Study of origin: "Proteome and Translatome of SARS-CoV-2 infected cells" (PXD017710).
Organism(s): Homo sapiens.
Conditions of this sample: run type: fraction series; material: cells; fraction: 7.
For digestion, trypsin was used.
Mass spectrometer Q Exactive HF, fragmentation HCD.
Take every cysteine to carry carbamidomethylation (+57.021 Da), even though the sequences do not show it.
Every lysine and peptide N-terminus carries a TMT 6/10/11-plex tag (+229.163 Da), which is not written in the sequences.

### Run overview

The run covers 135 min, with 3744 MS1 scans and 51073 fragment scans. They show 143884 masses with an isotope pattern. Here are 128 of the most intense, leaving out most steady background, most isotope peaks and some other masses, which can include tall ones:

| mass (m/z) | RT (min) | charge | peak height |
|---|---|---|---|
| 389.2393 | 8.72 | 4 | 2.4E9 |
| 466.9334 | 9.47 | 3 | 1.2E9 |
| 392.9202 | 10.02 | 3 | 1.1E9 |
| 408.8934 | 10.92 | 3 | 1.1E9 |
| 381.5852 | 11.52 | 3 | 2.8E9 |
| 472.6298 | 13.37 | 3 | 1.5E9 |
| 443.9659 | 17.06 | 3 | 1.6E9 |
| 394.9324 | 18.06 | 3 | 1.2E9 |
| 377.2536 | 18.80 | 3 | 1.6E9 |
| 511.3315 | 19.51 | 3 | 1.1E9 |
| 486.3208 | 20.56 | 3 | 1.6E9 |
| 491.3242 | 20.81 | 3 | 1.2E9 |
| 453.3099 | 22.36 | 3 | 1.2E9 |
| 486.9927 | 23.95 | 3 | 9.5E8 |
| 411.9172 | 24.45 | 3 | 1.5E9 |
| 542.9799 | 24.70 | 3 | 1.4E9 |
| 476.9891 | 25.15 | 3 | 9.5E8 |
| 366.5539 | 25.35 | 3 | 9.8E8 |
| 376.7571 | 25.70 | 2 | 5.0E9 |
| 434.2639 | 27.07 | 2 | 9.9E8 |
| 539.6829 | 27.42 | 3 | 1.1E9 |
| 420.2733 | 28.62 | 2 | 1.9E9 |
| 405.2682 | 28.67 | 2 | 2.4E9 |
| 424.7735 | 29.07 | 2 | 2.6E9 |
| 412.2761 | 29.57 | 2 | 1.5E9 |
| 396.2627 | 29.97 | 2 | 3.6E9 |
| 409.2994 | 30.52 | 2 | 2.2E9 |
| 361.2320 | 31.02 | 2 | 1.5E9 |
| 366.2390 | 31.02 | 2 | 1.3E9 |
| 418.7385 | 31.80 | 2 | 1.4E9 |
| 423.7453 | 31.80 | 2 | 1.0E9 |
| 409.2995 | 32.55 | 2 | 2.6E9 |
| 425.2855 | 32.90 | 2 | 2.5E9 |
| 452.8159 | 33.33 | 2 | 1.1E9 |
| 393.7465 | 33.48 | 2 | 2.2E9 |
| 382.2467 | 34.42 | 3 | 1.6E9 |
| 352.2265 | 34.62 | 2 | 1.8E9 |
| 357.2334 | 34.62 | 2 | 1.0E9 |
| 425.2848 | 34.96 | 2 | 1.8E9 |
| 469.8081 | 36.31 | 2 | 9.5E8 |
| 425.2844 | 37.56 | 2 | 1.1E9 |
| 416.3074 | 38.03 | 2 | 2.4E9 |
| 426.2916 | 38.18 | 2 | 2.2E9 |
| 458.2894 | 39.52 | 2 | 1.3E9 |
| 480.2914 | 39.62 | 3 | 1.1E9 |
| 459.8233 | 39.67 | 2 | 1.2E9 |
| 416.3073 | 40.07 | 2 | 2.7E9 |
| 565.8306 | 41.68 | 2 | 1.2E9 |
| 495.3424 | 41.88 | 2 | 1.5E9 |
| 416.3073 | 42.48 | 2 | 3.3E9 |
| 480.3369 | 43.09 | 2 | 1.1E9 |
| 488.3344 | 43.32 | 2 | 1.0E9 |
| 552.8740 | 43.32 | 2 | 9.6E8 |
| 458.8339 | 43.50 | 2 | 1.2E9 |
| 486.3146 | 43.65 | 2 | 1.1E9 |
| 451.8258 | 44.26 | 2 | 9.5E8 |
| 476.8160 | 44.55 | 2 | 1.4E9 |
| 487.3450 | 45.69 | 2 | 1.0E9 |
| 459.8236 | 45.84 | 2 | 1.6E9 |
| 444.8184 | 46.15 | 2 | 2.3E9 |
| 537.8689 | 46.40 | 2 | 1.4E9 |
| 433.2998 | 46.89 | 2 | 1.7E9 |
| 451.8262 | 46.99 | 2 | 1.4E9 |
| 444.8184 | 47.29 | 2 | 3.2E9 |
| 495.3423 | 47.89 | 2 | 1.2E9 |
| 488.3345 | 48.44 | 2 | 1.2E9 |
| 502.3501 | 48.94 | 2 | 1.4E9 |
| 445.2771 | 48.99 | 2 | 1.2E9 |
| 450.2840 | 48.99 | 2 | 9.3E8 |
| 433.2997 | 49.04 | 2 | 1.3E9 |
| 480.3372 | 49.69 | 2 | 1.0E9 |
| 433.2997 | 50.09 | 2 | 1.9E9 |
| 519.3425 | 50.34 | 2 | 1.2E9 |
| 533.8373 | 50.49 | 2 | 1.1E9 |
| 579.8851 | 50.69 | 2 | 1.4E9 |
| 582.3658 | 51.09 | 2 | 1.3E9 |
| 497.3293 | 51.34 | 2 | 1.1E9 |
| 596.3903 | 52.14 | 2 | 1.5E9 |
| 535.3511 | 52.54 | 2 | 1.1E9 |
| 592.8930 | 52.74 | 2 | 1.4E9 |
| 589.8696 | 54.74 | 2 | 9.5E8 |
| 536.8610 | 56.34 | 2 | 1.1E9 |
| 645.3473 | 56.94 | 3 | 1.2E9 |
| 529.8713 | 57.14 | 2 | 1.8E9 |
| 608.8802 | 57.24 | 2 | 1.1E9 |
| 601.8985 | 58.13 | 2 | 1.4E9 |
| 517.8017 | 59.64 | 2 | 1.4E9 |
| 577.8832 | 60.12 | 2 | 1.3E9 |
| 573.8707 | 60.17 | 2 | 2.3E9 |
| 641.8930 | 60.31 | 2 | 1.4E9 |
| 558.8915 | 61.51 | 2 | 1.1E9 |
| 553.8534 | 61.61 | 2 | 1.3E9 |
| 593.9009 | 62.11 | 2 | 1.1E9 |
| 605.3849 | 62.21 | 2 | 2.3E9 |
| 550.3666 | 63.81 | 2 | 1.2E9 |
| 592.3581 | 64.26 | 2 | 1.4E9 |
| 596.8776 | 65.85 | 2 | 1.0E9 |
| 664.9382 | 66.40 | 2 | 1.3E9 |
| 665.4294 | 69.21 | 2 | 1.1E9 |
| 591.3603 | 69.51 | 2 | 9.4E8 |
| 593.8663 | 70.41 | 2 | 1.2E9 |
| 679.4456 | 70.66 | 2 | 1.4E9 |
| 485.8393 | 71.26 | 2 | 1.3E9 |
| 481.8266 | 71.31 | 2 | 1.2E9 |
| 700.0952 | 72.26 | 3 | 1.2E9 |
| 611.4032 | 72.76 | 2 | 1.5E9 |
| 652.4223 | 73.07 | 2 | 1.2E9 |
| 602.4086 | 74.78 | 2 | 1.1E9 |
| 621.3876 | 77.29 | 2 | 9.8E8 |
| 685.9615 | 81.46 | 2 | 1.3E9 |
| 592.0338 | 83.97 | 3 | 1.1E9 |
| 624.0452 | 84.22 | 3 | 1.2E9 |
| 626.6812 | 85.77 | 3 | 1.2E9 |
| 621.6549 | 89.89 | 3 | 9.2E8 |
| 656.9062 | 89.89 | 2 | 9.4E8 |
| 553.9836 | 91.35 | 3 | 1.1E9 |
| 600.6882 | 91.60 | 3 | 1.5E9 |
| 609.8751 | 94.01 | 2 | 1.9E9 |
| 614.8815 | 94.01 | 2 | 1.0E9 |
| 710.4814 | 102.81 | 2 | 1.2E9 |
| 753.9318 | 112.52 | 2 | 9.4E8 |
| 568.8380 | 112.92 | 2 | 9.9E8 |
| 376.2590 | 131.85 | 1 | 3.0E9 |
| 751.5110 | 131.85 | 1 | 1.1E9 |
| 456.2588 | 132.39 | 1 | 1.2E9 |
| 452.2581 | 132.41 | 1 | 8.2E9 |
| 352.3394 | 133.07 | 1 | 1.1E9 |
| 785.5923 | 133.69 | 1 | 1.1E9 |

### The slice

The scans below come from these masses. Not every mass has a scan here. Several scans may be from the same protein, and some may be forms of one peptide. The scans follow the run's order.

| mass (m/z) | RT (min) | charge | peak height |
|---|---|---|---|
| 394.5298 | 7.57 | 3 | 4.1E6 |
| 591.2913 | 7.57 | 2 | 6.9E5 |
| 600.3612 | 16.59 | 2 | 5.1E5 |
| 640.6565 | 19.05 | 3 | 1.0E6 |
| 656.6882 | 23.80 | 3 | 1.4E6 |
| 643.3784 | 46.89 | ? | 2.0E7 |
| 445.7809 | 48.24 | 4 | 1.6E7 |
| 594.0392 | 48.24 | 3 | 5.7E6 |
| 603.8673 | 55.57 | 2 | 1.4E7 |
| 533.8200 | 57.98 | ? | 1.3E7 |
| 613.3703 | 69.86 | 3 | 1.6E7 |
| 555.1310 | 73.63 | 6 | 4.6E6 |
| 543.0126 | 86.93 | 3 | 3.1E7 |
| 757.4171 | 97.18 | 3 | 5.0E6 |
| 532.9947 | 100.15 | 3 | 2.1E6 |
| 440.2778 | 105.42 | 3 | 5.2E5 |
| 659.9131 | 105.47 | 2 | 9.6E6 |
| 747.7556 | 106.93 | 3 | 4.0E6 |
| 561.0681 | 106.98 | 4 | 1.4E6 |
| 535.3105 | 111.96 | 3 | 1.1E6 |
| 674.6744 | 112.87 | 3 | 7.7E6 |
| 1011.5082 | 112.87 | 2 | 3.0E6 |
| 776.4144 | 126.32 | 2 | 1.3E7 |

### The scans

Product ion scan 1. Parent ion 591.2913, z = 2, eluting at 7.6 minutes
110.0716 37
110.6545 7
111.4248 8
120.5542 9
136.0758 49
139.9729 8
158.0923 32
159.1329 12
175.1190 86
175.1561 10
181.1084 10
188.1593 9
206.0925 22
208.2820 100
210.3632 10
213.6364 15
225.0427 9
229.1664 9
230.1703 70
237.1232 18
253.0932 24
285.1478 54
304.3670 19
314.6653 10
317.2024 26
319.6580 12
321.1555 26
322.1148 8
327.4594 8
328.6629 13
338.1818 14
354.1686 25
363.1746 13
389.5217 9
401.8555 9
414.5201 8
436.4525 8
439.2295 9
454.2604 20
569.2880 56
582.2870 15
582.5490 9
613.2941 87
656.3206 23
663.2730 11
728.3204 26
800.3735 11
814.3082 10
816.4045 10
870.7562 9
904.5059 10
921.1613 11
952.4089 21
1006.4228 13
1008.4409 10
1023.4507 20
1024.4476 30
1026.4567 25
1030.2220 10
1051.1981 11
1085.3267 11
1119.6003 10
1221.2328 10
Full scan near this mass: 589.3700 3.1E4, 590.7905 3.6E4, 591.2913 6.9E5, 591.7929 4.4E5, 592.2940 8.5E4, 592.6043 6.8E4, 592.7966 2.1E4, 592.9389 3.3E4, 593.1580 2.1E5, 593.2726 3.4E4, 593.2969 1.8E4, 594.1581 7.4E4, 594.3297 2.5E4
Match: SHDSSTYR (99%)
From: THO complex subunit 2 (THOC2, Q8NI27)
Explained peaks: y(5) at 613.29, y(1) at 175.12, tag ion at 230.17, b(3) at 569.29, immonium Y at 136.08, immonium H at 110.07, y(1)-NH3 at 158.09, y(6) at 728.32, b(1) at 317.20, y(2)-NH3 at 321.16, HD internal at 253.09, b(4) at 656.32, b(2) at 454.26, precursor-H2O++ at 582.29, y(2) at 338.18, b(5)-H2O++ at 363.17, b(4)++ at 328.66, b(4)-H2O++ at 319.66, y(3) at 439.23

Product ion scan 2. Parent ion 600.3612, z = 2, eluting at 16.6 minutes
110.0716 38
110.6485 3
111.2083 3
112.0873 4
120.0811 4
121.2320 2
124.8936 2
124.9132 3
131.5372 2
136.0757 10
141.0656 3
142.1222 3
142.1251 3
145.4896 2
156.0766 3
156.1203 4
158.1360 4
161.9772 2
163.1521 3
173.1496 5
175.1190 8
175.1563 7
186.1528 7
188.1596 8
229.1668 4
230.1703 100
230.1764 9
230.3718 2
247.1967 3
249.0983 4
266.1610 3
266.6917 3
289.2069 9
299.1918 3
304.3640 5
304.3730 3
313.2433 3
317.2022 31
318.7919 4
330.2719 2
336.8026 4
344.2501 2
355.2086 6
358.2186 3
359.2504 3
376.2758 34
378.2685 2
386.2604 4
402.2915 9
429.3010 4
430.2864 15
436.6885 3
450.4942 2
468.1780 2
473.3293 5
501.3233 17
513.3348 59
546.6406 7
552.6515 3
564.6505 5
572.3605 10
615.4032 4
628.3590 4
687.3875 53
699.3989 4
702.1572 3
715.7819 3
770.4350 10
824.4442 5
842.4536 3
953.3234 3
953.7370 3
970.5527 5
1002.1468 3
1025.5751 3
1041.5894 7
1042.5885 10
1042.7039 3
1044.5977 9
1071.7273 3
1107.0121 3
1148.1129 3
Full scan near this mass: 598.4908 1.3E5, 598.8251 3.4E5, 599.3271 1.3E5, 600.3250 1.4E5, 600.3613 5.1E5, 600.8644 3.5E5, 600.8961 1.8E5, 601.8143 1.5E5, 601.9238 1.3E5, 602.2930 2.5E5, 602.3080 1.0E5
Match: SIAADHK (99%)
From: Nucleoporin SEH1 (SEH1L, Q96EE3)
Explained peaks: tag ion at 230.17, y(2) at 513.33, b(5) at 687.39, immonium H at 110.07, y(1) at 376.28, b(1) at 317.20, b(3) at 501.32, b(2) at 430.29, b(4) at 572.36, y(5) at 770.44, a(1) at 289.21, a(2) at 402.29, a(3) at 473.33, b(6) at 824.44, y(3) at 628.36, y(4) at 699.40, y(1)-NH3 at 359.25

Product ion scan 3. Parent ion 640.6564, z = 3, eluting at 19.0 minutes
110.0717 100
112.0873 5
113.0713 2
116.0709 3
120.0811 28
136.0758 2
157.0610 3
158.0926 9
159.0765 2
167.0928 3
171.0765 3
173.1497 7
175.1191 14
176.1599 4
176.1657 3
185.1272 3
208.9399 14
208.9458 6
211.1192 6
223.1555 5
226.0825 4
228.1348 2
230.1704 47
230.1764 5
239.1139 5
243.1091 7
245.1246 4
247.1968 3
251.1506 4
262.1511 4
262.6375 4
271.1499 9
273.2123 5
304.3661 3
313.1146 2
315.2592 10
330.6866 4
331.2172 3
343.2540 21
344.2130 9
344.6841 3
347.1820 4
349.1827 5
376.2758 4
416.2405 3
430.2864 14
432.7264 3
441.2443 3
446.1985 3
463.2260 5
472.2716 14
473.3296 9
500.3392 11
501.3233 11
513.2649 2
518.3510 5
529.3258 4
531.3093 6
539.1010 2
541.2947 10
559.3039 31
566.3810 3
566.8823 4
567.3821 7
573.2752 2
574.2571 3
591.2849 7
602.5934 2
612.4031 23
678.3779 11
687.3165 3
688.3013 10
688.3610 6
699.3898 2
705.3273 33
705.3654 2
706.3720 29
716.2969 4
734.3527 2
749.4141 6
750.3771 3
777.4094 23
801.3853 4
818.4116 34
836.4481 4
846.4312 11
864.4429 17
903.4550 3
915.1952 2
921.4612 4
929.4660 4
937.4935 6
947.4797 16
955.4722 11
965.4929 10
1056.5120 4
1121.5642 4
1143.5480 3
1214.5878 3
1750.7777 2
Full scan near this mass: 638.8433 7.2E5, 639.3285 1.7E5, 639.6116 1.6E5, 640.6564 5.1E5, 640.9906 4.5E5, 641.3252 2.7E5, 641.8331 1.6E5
Match: NQSFASTHLNQNSSR (99%)
From: Kinesin-like protein KIF20A (KIF20A, O95235)
Explained peaks: immonium H at 110.07, tag ion at 230.17, y(7) at 818.41, y(6) at 705.33, b(3) at 559.30, b(4) at 706.37, immonium F at 120.08, b(5) at 777.41, b(6) at 864.44, b(7)-H2O at 947.48, b(2) at 472.27, y(1) at 175.12, y(8) at 955.47, a(4) at 678.38, b(6)-H2O at 846.43, y(6)-NH3 at 688.30, b(3)-H2O at 541.29, b(7) at 965.49, y(1)-NH3 at 158.09, b(1) at 344.21, y(5) at 591.28, NQ internal at 243.11, TH-CO internal at 211.12, a(5) at 749.41, a(3) at 531.31, b(4)-H2O at 688.36, a(7) at 937.49, immonium R-NH3 at 112.09, HL-CO internal at 223.16, TH internal at 239.11, y(3) at 349.18, y(4) at 463.23, y(9) at 1056.51, HL internal at 251.15, y(2)-NH3 at 245.12, y(2) at 262.15, y(7)-NH3 at 801.39, a(6) at 836.45, y(4)-NH3 at 446.20, y(11) at 1214.59, y(10) at 1143.55, y(6)-H2O at 687.32, y(5)-NH3 at 574.26, LN internal at 228.13, AS internal at 159.08, y(5)-H2O at 573.28

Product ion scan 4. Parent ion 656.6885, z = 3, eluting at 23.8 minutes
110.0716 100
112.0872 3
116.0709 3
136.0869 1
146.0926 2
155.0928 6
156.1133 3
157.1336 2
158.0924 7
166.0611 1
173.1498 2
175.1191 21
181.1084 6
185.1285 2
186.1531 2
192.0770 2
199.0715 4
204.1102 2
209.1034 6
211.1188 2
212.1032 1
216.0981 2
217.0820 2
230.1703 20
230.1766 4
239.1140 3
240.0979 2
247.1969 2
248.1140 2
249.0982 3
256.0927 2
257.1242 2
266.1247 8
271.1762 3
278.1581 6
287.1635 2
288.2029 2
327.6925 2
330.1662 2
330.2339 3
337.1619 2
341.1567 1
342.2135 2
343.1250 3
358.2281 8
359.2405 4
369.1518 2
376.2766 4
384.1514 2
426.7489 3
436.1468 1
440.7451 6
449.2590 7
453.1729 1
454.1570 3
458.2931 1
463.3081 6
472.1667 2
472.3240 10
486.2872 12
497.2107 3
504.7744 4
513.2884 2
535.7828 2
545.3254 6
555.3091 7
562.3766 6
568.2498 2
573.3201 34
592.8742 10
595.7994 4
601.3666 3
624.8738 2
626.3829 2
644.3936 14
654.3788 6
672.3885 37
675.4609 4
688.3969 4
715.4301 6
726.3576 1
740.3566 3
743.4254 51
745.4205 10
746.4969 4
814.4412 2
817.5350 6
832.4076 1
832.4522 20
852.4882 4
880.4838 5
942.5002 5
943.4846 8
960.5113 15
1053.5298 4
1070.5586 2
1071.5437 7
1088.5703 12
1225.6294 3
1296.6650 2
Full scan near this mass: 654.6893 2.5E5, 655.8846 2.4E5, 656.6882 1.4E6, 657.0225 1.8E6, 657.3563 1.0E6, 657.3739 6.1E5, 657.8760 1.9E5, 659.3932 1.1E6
Match: QQSVAHQQSGSELALR (99%)
From: Kinesin-like protein KIF20A (KIF20A, O95235)
Explained peaks: immonium H at 110.07, b(5) at 743.43, b(4) at 672.39, b(3) at 573.32, y(1) at 175.12, y(8) at 832.45, tag ion at 230.17, y(9) at 960.51, a(4) at 644.39, b(2) at 486.29, y(10) at 1088.57, y(7) at 745.42, y(4) at 472.32, b(1) at 358.23, y(9)-NH3 at 943.48, HQ internal at 266.12, b(3)-H2O at 555.31, y(10)-NH3 at 1071.54, y(1)-NH3 at 158.09, AH-CO internal at 181.11, b(4)-H2O at 654.38, a(5) at 715.43, a(3) at 545.33, b(6)++ at 440.75, AH internal at 209.10, b(6) at 880.48, y(9)-H2O at 942.50, b(7)++ at 504.77, y(3) at 359.24, SE-H2O internal at 199.07, y(6) at 688.40, a(6) at 852.49, y(2)-NH3 at 271.18, immonium R-NH3 at 112.09, y(11) at 1225.63, a(1) at 330.23, b(12)-NH3++ at 740.36, y(5) at 601.37, LA-CO internal at 157.13, y(10)-H2O at 1070.56, y(2) at 288.20, y(8)-H2O at 814.44, y(3)-NH3 at 342.21, AHQ internal at 337.16, LA internal at 185.13, y(12) at 1296.67, SE internal at 217.08, QS internal at 216.10, QQ internal at 257.12, SEL internal at 330.17, y(10)-H2O++ at 535.78, a(2) at 458.29, b(14)-NH3++ at 832.41

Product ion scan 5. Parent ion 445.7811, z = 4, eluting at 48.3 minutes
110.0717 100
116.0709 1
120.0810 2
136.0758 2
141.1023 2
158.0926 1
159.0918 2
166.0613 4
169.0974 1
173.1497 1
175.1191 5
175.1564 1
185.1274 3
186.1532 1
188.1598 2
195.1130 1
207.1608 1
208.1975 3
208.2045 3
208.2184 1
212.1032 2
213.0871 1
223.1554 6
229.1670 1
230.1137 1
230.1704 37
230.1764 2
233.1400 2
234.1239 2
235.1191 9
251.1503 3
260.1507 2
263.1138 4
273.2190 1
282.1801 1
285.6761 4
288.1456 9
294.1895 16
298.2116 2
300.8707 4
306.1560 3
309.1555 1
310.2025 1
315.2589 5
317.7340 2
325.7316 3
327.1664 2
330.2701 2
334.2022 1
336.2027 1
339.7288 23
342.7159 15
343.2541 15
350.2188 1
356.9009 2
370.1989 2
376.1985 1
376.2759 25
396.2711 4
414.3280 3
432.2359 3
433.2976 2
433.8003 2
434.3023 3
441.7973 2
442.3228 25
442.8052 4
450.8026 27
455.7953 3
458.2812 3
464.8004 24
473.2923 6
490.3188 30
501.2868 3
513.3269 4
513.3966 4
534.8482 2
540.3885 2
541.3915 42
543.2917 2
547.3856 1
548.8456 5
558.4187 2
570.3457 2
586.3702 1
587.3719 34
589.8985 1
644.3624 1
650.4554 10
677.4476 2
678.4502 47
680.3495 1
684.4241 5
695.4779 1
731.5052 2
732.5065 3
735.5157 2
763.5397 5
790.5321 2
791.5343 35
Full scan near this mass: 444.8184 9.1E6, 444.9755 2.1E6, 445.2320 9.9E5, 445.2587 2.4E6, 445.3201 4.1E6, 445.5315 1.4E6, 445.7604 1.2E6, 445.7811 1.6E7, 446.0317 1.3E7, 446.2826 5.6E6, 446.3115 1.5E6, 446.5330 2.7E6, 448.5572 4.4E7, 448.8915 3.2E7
Match: IVVHLHPAPPNK (99%)
From: Vacuolar protein-sorting-associated protein 36 (VPS36, Q86VN1)
Explained peaks: immonium H at 110.07, b(4) at 678.45, b(3) at 541.39, tag ion at 230.17, b(5) at 791.53, y(3) at 587.37, y(2) at 490.32, y(1) at 376.28, b(2) at 442.32, b(6)++ at 464.80, b(4)++ at 339.73, y(3)++ at 294.19, b(1) at 343.25, y(4)++ at 342.72, a(4) at 650.46, HP internal at 235.12, HL-CO internal at 223.16, y(2)-NH3 at 473.29, a(5) at 763.54, a(1) at 315.26, y(4) at 684.42, b(8)++ at 548.85, b(5)++ at 396.27, y(3)-NH3++ at 285.68, b(7)++ at 513.33, a(3) at 513.40, HL internal at 251.15, HPA internal at 306.16, b(6)-H2O++ at 455.80, a(2) at 414.33, PA-CO internal at 141.10, y(3)-NH3 at 570.35, PN internal at 212.10, b(6)+++ at 310.20, PP internal at 195.11, VVH internal at 336.20, VHL internal at 350.22, PPN internal at 309.16, PA internal at 169.10, y(4)-NH3++ at 334.20

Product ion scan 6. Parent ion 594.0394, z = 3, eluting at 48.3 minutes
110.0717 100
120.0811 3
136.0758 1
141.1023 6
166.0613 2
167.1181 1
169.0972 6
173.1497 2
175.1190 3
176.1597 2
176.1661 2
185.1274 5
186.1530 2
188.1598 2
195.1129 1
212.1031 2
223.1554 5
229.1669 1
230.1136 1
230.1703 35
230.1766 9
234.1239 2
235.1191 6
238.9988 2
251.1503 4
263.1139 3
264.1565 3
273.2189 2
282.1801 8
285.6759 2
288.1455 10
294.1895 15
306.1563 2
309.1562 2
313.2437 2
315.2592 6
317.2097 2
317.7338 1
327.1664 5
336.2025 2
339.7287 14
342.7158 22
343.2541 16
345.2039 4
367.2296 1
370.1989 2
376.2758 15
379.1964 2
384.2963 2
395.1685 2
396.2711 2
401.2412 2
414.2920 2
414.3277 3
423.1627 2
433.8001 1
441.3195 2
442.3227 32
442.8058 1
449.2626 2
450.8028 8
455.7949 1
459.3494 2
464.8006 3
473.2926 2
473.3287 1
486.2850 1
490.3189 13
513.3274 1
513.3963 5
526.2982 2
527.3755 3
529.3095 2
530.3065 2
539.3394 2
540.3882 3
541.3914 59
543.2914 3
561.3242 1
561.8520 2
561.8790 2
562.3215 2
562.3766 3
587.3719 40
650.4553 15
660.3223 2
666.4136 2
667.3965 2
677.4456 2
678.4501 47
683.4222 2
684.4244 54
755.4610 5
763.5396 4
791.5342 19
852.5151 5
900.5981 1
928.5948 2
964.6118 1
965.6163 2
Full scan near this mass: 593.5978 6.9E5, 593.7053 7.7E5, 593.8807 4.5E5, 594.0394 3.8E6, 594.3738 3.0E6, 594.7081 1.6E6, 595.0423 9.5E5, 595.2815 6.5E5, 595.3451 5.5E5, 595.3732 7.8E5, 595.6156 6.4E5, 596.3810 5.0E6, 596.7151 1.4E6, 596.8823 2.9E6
Same neutral mass as scan 5, at another charge and at about the same time. The peaks in common include scan 5's b(6)++, b(7)++, y(1), y(2), y(3), y(3)++, y(4) and y(4)++.
Match: IVVHLHPAPPNK (99%)
From: Vacuolar protein-sorting-associated protein 36 (VPS36, Q86VN1)
Explained peaks: immonium H at 110.07, b(3) at 541.39, y(4) at 684.42, b(4) at 678.45, y(3) at 587.37, tag ion at 230.17, b(2) at 442.32, y(4)++ at 342.72, b(5) at 791.53, b(1) at 343.25, y(3)++ at 294.19, y(1) at 376.28, a(4) at 650.46, b(4)++ at 339.73, y(2) at 490.32, a(1) at 315.26, HP internal at 235.12, PA-CO internal at 141.10, PA internal at 169.10, y(5) at 755.46, HL-CO internal at 223.16, y(6) at 852.52, a(3) at 513.40, HL internal at 251.15, a(5) at 763.54, b(6)++ at 464.80, a(2) at 414.33, y(2)-NH3 at 473.29, y(4)-NH3 at 667.40, y(4)-H2O at 666.41, b(6) at 928.59, PPN internal at 309.16, PN internal at 212.10, HPA internal at 306.16, VVH internal at 336.20, b(5)++ at 396.27, y(3)-NH3++ at 285.68, PP internal at 195.11, PP-CO internal at 167.12, b(6)-H2O++ at 455.79, a(6) at 900.60, b(7)++ at 513.33

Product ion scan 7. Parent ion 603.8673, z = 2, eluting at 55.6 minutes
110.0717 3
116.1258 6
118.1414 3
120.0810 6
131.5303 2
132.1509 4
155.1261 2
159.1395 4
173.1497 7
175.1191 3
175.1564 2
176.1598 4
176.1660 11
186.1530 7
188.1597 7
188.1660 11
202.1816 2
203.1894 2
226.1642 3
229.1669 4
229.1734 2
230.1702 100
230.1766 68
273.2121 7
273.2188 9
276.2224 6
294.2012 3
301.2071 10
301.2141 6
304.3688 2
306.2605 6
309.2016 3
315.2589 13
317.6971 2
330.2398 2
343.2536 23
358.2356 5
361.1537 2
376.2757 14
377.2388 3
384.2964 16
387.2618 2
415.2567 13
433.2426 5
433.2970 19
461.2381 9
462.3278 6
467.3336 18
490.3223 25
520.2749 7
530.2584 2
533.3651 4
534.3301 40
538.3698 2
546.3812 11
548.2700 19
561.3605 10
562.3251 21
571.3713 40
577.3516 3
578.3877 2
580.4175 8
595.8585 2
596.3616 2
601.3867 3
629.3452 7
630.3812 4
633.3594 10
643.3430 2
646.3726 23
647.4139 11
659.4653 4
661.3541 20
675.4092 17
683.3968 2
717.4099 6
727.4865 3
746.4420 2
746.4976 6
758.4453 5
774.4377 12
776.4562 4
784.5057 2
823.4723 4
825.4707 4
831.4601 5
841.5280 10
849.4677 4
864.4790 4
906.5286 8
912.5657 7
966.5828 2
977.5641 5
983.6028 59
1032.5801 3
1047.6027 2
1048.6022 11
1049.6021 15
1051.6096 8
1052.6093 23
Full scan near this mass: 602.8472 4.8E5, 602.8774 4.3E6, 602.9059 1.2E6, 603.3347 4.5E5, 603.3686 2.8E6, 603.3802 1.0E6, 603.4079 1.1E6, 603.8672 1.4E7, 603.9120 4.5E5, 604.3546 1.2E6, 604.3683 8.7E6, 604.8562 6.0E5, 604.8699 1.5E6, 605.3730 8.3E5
Match: ACSLLGK (99%)
From: Aspartate--tRNA ligase, mitochondrial (DARS2, Q6PI48)
Explained peaks: tag ion at 230.17, b(4) at 661.35, y(2) at 433.30, b(3) at 548.27, y(1) at 376.28, b(5) at 774.44, y(3) at 546.38, a(4) at 633.36, b(1) at 301.21, b(2) at 461.24, y(6) at 906.53, a(1) at 273.21, a(3) at 520.27, y(5) at 746.50, a(2) at 433.24, b(6) at 831.46, y(4) at 659.47, a(5) at 746.44, y(4)++ at 330.24, b(3)-H2O at 530.26, b(4)-H2O at 643.34

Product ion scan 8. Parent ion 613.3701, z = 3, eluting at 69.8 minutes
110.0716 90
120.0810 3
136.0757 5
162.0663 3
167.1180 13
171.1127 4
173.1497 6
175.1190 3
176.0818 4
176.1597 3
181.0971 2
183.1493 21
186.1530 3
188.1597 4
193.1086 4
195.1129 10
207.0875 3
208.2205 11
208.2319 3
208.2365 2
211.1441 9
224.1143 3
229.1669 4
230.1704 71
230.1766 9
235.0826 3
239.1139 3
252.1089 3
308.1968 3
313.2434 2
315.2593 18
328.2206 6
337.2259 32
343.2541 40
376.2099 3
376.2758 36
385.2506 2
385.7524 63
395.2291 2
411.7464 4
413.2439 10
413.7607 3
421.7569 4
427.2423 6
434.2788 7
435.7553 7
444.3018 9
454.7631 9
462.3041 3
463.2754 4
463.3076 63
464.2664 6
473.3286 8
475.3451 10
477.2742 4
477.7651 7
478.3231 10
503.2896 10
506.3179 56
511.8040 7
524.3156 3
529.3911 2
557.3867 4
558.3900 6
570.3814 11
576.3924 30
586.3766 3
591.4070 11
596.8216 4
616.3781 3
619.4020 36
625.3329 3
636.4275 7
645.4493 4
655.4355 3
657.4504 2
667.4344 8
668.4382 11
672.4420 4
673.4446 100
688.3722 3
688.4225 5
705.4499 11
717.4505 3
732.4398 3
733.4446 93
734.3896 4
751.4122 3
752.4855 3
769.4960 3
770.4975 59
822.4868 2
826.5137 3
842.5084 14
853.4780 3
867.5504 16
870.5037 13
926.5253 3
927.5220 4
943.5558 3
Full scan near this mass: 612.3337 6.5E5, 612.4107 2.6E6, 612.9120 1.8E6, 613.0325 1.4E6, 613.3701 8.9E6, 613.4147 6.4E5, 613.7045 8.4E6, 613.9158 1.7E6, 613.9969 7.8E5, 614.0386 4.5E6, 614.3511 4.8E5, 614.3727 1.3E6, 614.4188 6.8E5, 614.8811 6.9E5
Match: LYINHTPPPLSK (99%)
From: THO complex subunit 2 (THOC2, Q8NI27)
Explained peaks: y(4) at 673.44, b(4) at 733.44, immonium H at 110.07, tag ion at 230.17, y(5)++ at 385.75, y(2) at 463.31, y(5) at 770.50, b(2) at 506.32, b(1) at 343.25, b(3) at 619.40, y(1) at 376.28, y(4)++ at 337.23, y(3) at 576.39, PL-CO internal at 183.15, a(1) at 315.26, y(6) at 867.55, a(5) at 842.51, b(5) at 870.50, PP-CO internal at 167.12, a(3) at 591.41, a(4) at 705.45, PP internal at 195.11, a(2) at 478.32, PL internal at 211.14, b(5)++ at 435.76, b(6)-NH3++ at 477.77, y(6)++ at 434.28, b(5)-NH3++ at 427.24, y(4)-H2O++ at 328.22, immonium Y at 136.08, b(6)-H2O++ at 477.27, y(5)-H2O at 752.49, NH internal at 252.11, HT internal at 239.11, y(4)-H2O at 655.44, b(5)-NH3 at 853.48, NH-CO internal at 224.11, PPL internal at 308.20, PPLS internal at 395.23

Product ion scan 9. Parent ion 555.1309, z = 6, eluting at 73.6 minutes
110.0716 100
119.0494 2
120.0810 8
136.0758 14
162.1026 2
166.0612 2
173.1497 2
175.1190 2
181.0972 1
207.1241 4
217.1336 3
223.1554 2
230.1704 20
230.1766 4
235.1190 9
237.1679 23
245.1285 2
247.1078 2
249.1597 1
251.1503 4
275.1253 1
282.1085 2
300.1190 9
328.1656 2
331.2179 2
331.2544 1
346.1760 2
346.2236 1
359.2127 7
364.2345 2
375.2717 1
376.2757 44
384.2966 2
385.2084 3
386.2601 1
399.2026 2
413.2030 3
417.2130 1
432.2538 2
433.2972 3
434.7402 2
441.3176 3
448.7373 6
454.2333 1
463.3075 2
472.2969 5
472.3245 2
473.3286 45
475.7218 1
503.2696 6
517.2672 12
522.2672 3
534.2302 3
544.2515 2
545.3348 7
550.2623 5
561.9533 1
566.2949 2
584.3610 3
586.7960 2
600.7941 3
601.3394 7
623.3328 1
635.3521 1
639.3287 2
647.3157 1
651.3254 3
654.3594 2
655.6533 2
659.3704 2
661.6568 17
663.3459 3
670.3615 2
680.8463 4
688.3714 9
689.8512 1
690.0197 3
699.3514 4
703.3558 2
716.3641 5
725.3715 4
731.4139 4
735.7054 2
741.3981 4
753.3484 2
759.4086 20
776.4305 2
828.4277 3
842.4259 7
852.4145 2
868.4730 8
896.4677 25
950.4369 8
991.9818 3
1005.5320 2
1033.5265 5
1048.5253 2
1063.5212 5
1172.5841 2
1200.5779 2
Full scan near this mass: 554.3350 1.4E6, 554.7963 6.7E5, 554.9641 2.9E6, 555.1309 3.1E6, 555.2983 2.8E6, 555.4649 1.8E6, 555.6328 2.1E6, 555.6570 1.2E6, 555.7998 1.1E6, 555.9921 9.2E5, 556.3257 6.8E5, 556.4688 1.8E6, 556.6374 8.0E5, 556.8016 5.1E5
Match: ELESAHHPFTAPHPSDIHLLYTEPK picked at isotope +1 (99%)
From: Aspartate--tRNA ligase, mitochondrial (DARS2, Q6PI48)
Explained peaks: immonium H at 110.07, y(2) at 473.33, y(1) at 376.28, b(6) at 896.47, y(2)++ at 237.17, b(5) at 759.41, tag ion at 230.17, b(16)+++ at 661.66, immonium Y at 136.08, b(7)++ at 517.27, PSD internal at 300.12, HP internal at 235.12, b(4) at 688.37, immonium F at 120.08, a(6) at 868.47, b(13)++ at 842.43, b(1) at 359.21, b(3) at 601.34, b(6)++ at 448.74, b(11)-H2O++ at 716.36, b(7) at 1033.53, b(2) at 472.30, PSDIH internal at 550.26, HP-CO internal at 207.12, b(10)-H2O++ at 680.85, b(5)-H2O at 741.40, IH internal at 251.15, b(17)+++ at 699.35, a(5) at 731.41, b(11)++ at 725.37, y(3)-H2O at 584.36, b(16)++ at 991.98, PF-CO internal at 217.13, PFTAPH internal at 651.33, PSDIHL internal at 663.35, PHPSD internal at 534.23, PSDI internal at 413.20, PF internal at 245.13, PSD-H2O internal at 282.11, IH-CO internal at 223.16, PFT-H2O internal at 328.17, IHL internal at 364.23, PFT internal at 346.18, b(4)-H2O at 670.36, a(1) at 331.22, a(7) at 1005.53, b(17)++ at 1048.53, b(9)++ at 639.33, b(10)++ at 689.85, b(13)+++ at 561.95, PHPSDI internal at 647.32, PFTA internal at 417.21, HH internal at 275.13

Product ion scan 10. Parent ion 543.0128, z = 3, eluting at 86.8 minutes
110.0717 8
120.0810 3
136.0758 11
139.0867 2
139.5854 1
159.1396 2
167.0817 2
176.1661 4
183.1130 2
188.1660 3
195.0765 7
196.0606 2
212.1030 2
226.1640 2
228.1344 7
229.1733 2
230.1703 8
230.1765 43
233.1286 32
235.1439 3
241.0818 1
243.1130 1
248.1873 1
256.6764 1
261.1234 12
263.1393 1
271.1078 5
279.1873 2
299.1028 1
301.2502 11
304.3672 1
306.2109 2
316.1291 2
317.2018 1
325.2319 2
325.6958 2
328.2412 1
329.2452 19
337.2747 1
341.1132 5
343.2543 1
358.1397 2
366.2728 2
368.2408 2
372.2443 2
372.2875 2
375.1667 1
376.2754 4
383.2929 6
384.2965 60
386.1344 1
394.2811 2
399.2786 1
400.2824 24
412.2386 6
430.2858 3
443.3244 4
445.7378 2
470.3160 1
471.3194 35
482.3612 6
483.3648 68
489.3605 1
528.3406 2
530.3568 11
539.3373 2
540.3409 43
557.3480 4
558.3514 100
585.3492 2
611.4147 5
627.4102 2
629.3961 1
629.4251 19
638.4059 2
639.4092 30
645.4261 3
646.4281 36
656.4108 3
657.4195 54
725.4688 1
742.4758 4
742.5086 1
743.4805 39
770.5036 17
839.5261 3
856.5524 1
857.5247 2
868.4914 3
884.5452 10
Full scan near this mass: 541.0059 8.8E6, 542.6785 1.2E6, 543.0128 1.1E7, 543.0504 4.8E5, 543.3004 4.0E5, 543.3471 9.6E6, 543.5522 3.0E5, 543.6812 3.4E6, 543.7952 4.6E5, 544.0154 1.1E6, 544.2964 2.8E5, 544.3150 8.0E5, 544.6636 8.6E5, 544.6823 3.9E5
Match: unassigned

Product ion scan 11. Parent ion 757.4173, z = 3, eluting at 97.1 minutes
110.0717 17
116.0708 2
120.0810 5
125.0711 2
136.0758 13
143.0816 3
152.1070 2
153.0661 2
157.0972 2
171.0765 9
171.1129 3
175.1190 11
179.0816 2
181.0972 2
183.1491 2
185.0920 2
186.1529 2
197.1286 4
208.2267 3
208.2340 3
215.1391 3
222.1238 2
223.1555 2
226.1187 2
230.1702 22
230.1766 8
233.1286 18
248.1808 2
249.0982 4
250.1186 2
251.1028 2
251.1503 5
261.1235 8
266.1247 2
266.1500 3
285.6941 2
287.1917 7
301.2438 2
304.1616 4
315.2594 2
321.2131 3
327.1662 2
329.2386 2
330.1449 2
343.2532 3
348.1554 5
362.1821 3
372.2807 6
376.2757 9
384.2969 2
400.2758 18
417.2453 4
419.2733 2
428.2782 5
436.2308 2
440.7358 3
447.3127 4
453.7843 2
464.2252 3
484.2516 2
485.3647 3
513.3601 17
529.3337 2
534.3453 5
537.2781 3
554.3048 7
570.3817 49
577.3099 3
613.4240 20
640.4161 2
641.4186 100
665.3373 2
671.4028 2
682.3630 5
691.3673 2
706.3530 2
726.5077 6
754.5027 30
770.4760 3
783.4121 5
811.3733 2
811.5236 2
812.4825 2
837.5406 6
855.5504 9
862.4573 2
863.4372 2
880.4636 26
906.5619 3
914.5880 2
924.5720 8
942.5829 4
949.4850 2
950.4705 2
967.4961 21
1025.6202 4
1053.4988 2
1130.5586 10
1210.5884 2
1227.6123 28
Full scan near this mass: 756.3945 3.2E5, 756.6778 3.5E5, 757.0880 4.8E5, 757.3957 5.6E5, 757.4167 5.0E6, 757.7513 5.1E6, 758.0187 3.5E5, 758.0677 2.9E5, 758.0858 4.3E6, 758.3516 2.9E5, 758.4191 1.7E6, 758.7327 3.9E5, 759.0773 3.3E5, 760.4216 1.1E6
Match: GLLGALTSTPYSPTQHLER (99%)
From: CYFIP-related Rac1 interactor B (CYRIB, Q9NUQ9)
Explained peaks: b(5) at 641.42, b(4) at 570.38, b(6) at 754.50, y(10) at 1227.61, y(7) at 880.46, tag ion at 230.17, y(8) at 967.50, a(5) at 613.42, PY-CO internal at 233.13, b(2) at 400.28, immonium H at 110.07, b(3) at 513.36, immonium Y at 136.08, y(1) at 175.12, y(9) at 1130.56, b(7) at 855.55, PY internal at 261.12, b(8)-H2O at 924.57, y(4) at 554.30, b(1) at 287.19, a(2) at 372.28, b(7)-H2O at 837.54, a(6) at 726.51, PYS internal at 348.16, HL internal at 251.15, y(6) at 783.41, y(5) at 682.36, y(3) at 417.25, b(9)-H2O at 1025.62, y(2) at 304.16, b(8) at 942.58, LT-H2O internal at 197.13, y(4)-NH3 at 537.28, LT internal at 215.14, y(7)++ at 440.74, a(3) at 485.36, PTQHL internal at 577.31, PTQH internal at 464.23, LG internal at 171.11, PTQ internal at 327.17, y(7)-NH3 at 863.44, YS internal at 251.10, y(10)-NH3 at 1210.59, SP internal at 185.09, y(5)-NH3 at 665.34, HL-CO internal at 223.16, PTQHLE internal at 706.35, y(8)++ at 484.25, SP-CO internal at 157.10, a(8) at 914.59, PYS-H2O internal at 330.14, y(8)-NH3 at 950.47, y(7)-H2O at 862.46, y(8)-H2O at 949.49, QH internal at 266.12

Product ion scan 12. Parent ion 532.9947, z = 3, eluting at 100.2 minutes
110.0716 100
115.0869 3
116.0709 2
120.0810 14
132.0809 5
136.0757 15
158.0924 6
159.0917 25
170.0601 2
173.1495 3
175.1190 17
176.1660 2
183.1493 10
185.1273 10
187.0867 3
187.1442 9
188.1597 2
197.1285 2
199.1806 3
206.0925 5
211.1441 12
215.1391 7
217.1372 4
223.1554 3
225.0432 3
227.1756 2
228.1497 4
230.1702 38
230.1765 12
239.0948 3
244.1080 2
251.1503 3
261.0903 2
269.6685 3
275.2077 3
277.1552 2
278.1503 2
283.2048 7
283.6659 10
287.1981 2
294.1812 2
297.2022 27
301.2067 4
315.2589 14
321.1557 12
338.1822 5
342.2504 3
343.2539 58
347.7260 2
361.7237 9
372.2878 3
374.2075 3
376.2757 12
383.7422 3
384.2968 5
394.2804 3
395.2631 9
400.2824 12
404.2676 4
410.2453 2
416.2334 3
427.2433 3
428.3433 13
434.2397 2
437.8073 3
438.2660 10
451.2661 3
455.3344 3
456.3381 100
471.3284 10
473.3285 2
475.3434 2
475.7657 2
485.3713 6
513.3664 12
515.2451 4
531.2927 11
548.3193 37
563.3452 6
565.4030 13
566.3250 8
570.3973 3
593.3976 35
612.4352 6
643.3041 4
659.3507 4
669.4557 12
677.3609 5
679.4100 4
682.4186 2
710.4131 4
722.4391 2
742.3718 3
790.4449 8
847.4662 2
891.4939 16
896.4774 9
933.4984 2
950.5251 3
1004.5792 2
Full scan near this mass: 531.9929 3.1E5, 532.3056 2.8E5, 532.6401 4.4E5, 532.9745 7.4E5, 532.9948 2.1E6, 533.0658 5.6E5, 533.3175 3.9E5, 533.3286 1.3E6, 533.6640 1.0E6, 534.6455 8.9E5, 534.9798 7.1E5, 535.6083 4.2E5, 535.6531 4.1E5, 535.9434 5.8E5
Match: LIHITIEPLYR (99%)
From: THO complex subunit 2 (THOC2, Q8NI27)
Explained peaks: b(2) at 456.34, immonium H at 110.07, b(1) at 343.25, tag ion at 230.17, y(4) at 548.32, b(3) at 593.40, b(3)++ at 297.20, y(1) at 175.12, y(7) at 891.49, immonium Y at 136.08, a(1) at 315.26, a(2) at 428.34, a(3) at 565.40, y(2)-NH3 at 321.16, PL internal at 211.14, y(4)-NH3 at 531.29, PL-CO internal at 183.15, IT-CO internal at 187.14, b(5)-H2O++ at 395.26, y(6) at 790.44, IT internal at 215.14, y(1)-NH3 at 158.09, y(5) at 677.36, y(2) at 338.18, b(5)++ at 404.27, y(5)-H2O at 659.35, PLY internal at 374.21, y(3) at 451.27, IH-CO internal at 223.16, IH internal at 251.15, y(8) at 1004.58, IT-H2O internal at 197.13, LY internal at 277.16, y(3)-NH3 at 434.24

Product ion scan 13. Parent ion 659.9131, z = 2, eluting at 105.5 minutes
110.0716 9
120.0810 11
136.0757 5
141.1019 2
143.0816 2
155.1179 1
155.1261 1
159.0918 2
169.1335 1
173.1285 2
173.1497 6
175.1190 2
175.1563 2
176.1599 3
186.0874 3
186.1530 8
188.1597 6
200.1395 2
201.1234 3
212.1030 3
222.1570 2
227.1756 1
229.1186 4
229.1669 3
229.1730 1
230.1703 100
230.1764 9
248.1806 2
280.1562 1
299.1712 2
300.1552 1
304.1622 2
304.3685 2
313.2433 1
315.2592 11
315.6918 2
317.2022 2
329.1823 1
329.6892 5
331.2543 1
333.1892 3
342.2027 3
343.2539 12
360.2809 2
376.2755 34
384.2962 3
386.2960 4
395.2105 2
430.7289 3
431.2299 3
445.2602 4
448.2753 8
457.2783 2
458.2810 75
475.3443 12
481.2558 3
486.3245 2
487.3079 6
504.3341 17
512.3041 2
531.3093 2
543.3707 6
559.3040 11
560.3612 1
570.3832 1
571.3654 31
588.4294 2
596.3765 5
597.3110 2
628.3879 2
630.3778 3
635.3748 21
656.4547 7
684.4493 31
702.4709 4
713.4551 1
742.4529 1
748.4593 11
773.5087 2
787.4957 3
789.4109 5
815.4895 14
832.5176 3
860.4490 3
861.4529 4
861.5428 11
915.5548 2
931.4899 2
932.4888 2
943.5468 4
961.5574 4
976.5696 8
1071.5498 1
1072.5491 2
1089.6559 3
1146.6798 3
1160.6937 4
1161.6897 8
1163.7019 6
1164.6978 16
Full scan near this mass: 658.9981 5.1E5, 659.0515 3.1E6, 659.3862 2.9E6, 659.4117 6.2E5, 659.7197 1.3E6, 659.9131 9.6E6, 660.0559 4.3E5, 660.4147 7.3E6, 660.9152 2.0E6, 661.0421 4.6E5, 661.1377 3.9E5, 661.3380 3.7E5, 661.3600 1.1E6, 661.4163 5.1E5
Match: LDLLMQK (99%)
From: ATP-dependent RNA helicase DDX24 (DDX24, Q9GZR7)
Explained peaks: tag ion at 230.17, b(2) at 458.28, y(1) at 376.28, b(4) at 684.45, b(3) at 571.37, y(3) at 635.37, y(2) at 504.33, b(5) at 815.49, b(1) at 343.25, y(5) at 861.54, a(1) at 315.26, y(4) at 748.46, y(6) at 976.57, a(4) at 656.45, a(3) at 543.37, y(2)-NH3 at 487.31, DL internal at 229.12, b(6) at 943.55, DL-CO internal at 201.12, DLL internal at 342.20, a(5) at 787.50, a(6) at 915.55, y(2)-H2O at 486.32, LL internal at 227.18
Probable second peptide in the scan: SQNVMAAASIANIVK (3+, m/z 659.05): b(2) at 445.26, y(2) at 475.34, b(3) at 559.30, y(3) at 588.43, y(4) at 702.47, y(5) at 773.51, b(5) at 789.41, b(6) at 860.45, b(7) at 931.49

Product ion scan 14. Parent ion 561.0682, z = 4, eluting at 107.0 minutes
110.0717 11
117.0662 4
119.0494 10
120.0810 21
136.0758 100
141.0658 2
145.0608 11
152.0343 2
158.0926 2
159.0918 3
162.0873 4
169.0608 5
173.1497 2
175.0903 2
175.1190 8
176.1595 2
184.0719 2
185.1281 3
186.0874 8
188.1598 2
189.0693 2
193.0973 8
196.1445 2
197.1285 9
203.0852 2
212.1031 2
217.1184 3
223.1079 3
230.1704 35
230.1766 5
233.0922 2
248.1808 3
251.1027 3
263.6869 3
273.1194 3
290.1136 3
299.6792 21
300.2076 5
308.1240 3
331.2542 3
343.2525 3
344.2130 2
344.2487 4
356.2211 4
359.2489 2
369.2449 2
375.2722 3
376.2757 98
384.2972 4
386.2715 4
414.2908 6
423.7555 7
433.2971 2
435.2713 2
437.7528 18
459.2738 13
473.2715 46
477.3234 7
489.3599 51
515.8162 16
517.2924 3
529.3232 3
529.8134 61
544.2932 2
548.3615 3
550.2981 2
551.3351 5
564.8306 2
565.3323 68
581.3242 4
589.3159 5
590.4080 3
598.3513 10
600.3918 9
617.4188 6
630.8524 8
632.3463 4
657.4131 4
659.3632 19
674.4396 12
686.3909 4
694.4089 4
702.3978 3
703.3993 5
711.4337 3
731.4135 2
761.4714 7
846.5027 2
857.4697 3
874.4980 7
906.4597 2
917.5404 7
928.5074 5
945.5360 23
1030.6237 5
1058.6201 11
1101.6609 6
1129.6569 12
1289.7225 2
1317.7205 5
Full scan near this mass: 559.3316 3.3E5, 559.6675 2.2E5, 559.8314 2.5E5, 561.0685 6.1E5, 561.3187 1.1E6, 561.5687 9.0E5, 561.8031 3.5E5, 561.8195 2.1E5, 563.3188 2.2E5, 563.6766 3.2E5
Match: RPDLYALAMGYSGQLK (99%)
From: THO complex subunit 2 (THOC2, Q8NI27)
Explained peaks: immonium Y at 136.08, y(1) at 376.28, b(8)++ at 565.33, b(7)++ at 529.81, y(2) at 489.36, b(6)++ at 473.27, tag ion at 230.17, b(6) at 945.54, b(3)++ at 299.68, b(10)++ at 659.36, b(5)++ at 437.75, y(4) at 674.44, b(8) at 1129.66, SG internal at 145.06, b(7) at 1058.62, b(3) at 598.35, y(3)-NH3 at 600.39, GQ internal at 186.09, b(9)++ at 630.85, y(5) at 761.47, a(6) at 917.54, b(5) at 874.50, a(8) at 1101.66, y(3) at 617.42, a(7) at 1030.62, b(10) at 1317.72, SG-CO internal at 117.07, b(1) at 386.27, b(4)++ at 356.22, b(3)-NH3 at 581.32, y(4)-NH3 at 657.41, b(4)-NH3 at 694.41, GYS-H2O internal at 290.11, SGQ internal at 273.12, AL internal at 185.13, YS internal at 251.10, b(5)-NH3 at 857.47, b(4) at 711.43, YS-CO internal at 223.11, GYS internal at 308.12, y(1)-NH3 at 359.25, AM-CO internal at 175.09, AM internal at 203.09, a(10) at 1289.72, GQ-CO internal at 158.09, MG internal at 189.07, YS-H2O internal at 233.09, a(5) at 846.50

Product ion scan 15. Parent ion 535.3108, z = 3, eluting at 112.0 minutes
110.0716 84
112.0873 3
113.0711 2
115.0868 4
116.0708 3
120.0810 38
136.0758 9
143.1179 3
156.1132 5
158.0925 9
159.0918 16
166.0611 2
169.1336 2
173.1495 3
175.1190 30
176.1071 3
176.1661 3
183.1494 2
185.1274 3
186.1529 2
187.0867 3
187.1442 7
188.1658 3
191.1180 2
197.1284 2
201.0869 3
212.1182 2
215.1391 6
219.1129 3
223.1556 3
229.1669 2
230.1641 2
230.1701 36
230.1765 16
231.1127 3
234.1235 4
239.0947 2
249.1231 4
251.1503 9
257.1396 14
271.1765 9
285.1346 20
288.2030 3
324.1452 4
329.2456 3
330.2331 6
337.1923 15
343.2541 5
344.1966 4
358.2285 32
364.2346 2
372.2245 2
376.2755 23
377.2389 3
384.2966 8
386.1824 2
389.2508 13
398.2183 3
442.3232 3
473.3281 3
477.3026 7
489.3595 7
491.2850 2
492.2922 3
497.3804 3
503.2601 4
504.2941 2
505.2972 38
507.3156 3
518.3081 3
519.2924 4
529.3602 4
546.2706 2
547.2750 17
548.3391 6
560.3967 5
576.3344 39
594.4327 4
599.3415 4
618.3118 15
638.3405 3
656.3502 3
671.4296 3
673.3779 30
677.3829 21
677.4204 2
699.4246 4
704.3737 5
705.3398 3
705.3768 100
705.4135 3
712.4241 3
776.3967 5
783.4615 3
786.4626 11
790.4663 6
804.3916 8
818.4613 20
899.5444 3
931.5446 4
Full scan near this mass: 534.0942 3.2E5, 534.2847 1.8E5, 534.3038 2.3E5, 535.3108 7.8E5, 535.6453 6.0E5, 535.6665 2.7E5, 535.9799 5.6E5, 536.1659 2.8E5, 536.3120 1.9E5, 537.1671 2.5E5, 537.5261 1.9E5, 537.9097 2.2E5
Match: QFAEILHFTLR (99%)
From: CYFIP-related Rac1 interactor B (CYRIB, Q9NUQ9)
Explained peaks: b(4) at 705.38, immonium H at 110.07, b(3) at 576.33, b(2) at 505.30, immonium F at 120.08, tag ion at 230.17, b(1) at 358.23, y(1) at 175.12, y(5) at 673.38, a(4) at 677.38, b(5) at 818.46, HF internal at 285.13, y(5)++ at 337.19, HF-CO internal at 257.14, y(3) at 389.25, y(6) at 786.46, y(2)-NH3 at 271.18, LH internal at 251.15, y(1)-NH3 at 158.09, a(2) at 477.30, TL-CO internal at 187.14, a(5) at 790.47, a(1) at 330.23, a(3) at 548.34, TL internal at 215.14, y(4)-NH3 at 519.29, FT internal at 249.12, b(6) at 931.54, y(2) at 288.20, LHF internal at 398.22, FT-H2O internal at 231.11, y(7) at 899.54, AE internal at 201.09, FA internal at 219.11, immonium R-NH3 at 112.09, LH-CO internal at 223.16, y(4)-H2O at 518.31, y(5)-NH3 at 656.35, HFT internal at 386.18, TL-H2O internal at 197.13, y(3)-NH3 at 372.22, ILH internal at 364.23, FA-CO internal at 191.12

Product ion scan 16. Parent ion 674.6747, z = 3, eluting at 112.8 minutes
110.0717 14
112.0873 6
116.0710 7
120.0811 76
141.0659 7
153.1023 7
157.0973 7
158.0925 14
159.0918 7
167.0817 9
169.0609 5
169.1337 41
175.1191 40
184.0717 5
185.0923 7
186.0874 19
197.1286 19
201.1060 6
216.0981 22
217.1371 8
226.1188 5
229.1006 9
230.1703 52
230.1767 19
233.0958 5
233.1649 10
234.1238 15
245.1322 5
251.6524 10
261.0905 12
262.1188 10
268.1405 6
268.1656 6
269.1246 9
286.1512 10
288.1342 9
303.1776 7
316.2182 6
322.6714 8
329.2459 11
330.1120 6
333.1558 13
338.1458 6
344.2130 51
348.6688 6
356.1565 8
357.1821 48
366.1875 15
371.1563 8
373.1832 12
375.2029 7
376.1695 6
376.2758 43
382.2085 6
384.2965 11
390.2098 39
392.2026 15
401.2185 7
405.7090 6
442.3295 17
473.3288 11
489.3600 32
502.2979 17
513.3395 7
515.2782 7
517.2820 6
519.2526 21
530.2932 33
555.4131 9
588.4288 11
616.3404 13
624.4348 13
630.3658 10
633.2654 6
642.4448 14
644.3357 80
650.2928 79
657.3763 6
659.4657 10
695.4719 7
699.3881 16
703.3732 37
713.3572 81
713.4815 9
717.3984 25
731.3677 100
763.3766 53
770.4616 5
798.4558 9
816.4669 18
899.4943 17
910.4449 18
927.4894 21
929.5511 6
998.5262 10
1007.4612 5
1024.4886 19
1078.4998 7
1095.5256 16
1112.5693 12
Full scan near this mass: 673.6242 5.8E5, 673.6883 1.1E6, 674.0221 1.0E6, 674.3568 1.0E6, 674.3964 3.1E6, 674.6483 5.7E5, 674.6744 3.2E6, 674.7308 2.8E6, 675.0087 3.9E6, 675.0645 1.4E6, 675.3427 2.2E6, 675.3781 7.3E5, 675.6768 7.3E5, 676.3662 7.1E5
Match: NWNSPVANFIMESQR (99%)
From: Aspartate--tRNA ligase, mitochondrial (DARS2, Q6PI48)
Explained peaks: b(4) at 731.37, b(4)-H2O at 713.36, b(3) at 644.34, y(5) at 650.29, immonium F at 120.08, y(6) at 763.38, tag ion at 230.17, b(1) at 344.21, PV-CO internal at 169.13, y(1) at 175.12, y(3) at 390.21, a(4) at 703.37, b(2) at 530.29, SQ internal at 216.10, y(4) at 519.25, b(6) at 927.49, PV internal at 197.13, AN internal at 186.09, y(8) at 1024.49, y(7) at 910.44, a(2) at 502.30, a(6) at 899.49, y(9) at 1095.53, NF-CO internal at 234.12, FIM internal at 392.20, y(1)-NH3 at 158.09, ANF internal at 333.16, a(3) at 616.34, y(3)-NH3 at 373.18, ME internal at 261.09, b(8) at 1112.57, b(7) at 998.53, y(2)-NH3 at 286.15, NF internal at 262.12, SP-H2O internal at 167.08, IM-CO internal at 217.14, immonium W at 159.09, SP internal at 185.09, y(2) at 303.18, y(9)-NH3 at 1078.50, SP-CO internal at 157.10, NFI internal at 375.20, y(5)-NH3 at 633.27, PVA internal at 268.17, a(1) at 316.22, PVAN internal at 382.21, immonium R-NH3 at 112.09, IM internal at 245.13, y(8)-NH3 at 1007.46, ME-CO internal at 233.10

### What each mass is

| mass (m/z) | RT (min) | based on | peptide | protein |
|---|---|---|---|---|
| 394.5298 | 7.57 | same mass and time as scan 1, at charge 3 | SHDSSTYR | THOC2 |
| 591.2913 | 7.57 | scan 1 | SHDSSTYR | THOC2 |
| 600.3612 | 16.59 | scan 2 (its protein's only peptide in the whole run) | SIAADHK | SEH1L (rests on one peptide) |
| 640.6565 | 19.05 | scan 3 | NQSFASTHLNQNSSR | KIF20A |
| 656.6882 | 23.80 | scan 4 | QQSVAHQQSGSELALR | KIF20A |
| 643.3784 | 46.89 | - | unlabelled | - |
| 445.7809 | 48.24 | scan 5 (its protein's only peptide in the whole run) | IVVHLHPAPPNK | VPS36 (rests on one peptide) |
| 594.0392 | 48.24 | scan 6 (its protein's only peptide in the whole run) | IVVHLHPAPPNK | VPS36 (rests on one peptide) |
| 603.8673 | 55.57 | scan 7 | ACSLLGK | DARS2 |
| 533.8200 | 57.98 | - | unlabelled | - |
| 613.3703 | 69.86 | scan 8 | LYINHTPPPLSK | THOC2 |
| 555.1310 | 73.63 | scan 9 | ELESAHHPFTAPHPSDIHLLYTEPK picked at isotope +1 | DARS2 |
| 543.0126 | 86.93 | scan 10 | unlabelled | - |
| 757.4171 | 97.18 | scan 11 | GLLGALTSTPYSPTQHLER | CYRIB |
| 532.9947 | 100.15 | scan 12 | LIHITIEPLYR | THOC2 |
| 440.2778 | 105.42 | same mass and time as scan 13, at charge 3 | LDLLMQK | DDX24 |
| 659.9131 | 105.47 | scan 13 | LDLLMQK | DDX24 |
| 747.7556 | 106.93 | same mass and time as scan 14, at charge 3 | RPDLYALAMGYSGQLK | THOC2 |
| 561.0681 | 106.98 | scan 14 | RPDLYALAMGYSGQLK | THOC2 |
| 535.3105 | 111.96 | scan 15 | QFAEILHFTLR | CYRIB |
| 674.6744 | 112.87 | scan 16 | NWNSPVANFIMESQR | DARS2 |
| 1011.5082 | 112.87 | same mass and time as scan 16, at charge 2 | NWNSPVANFIMESQR | DARS2 |
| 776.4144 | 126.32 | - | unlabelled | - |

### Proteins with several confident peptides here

- Scans 1, 8, 12 and 14: 4 peptides of THO complex subunit 2 (THOC2, Q8NI27). These scans cover residues 36-43, 386-396, 1159-1174 and 1438-1449 of its 1593 residues.
- Scans 3 and 4: 2 peptides of Kinesin-like protein KIF20A (KIF20A, O95235). These scans cover residues 365-379 and 660-675 of its 890 residues.
- Scans 7, 9 and 16: 3 peptides of Aspartate--tRNA ligase, mitochondrial (DARS2, Q6PI48). These scans cover residues 409-423, 448-454 and 496-520 of its 645 residues.
- Scans 11 and 15: 2 peptides of CYFIP-related Rac1 interactor B (CYRIB, Q9NUQ9). These scans cover residues 106-124 and 131-141 of its 324 residues.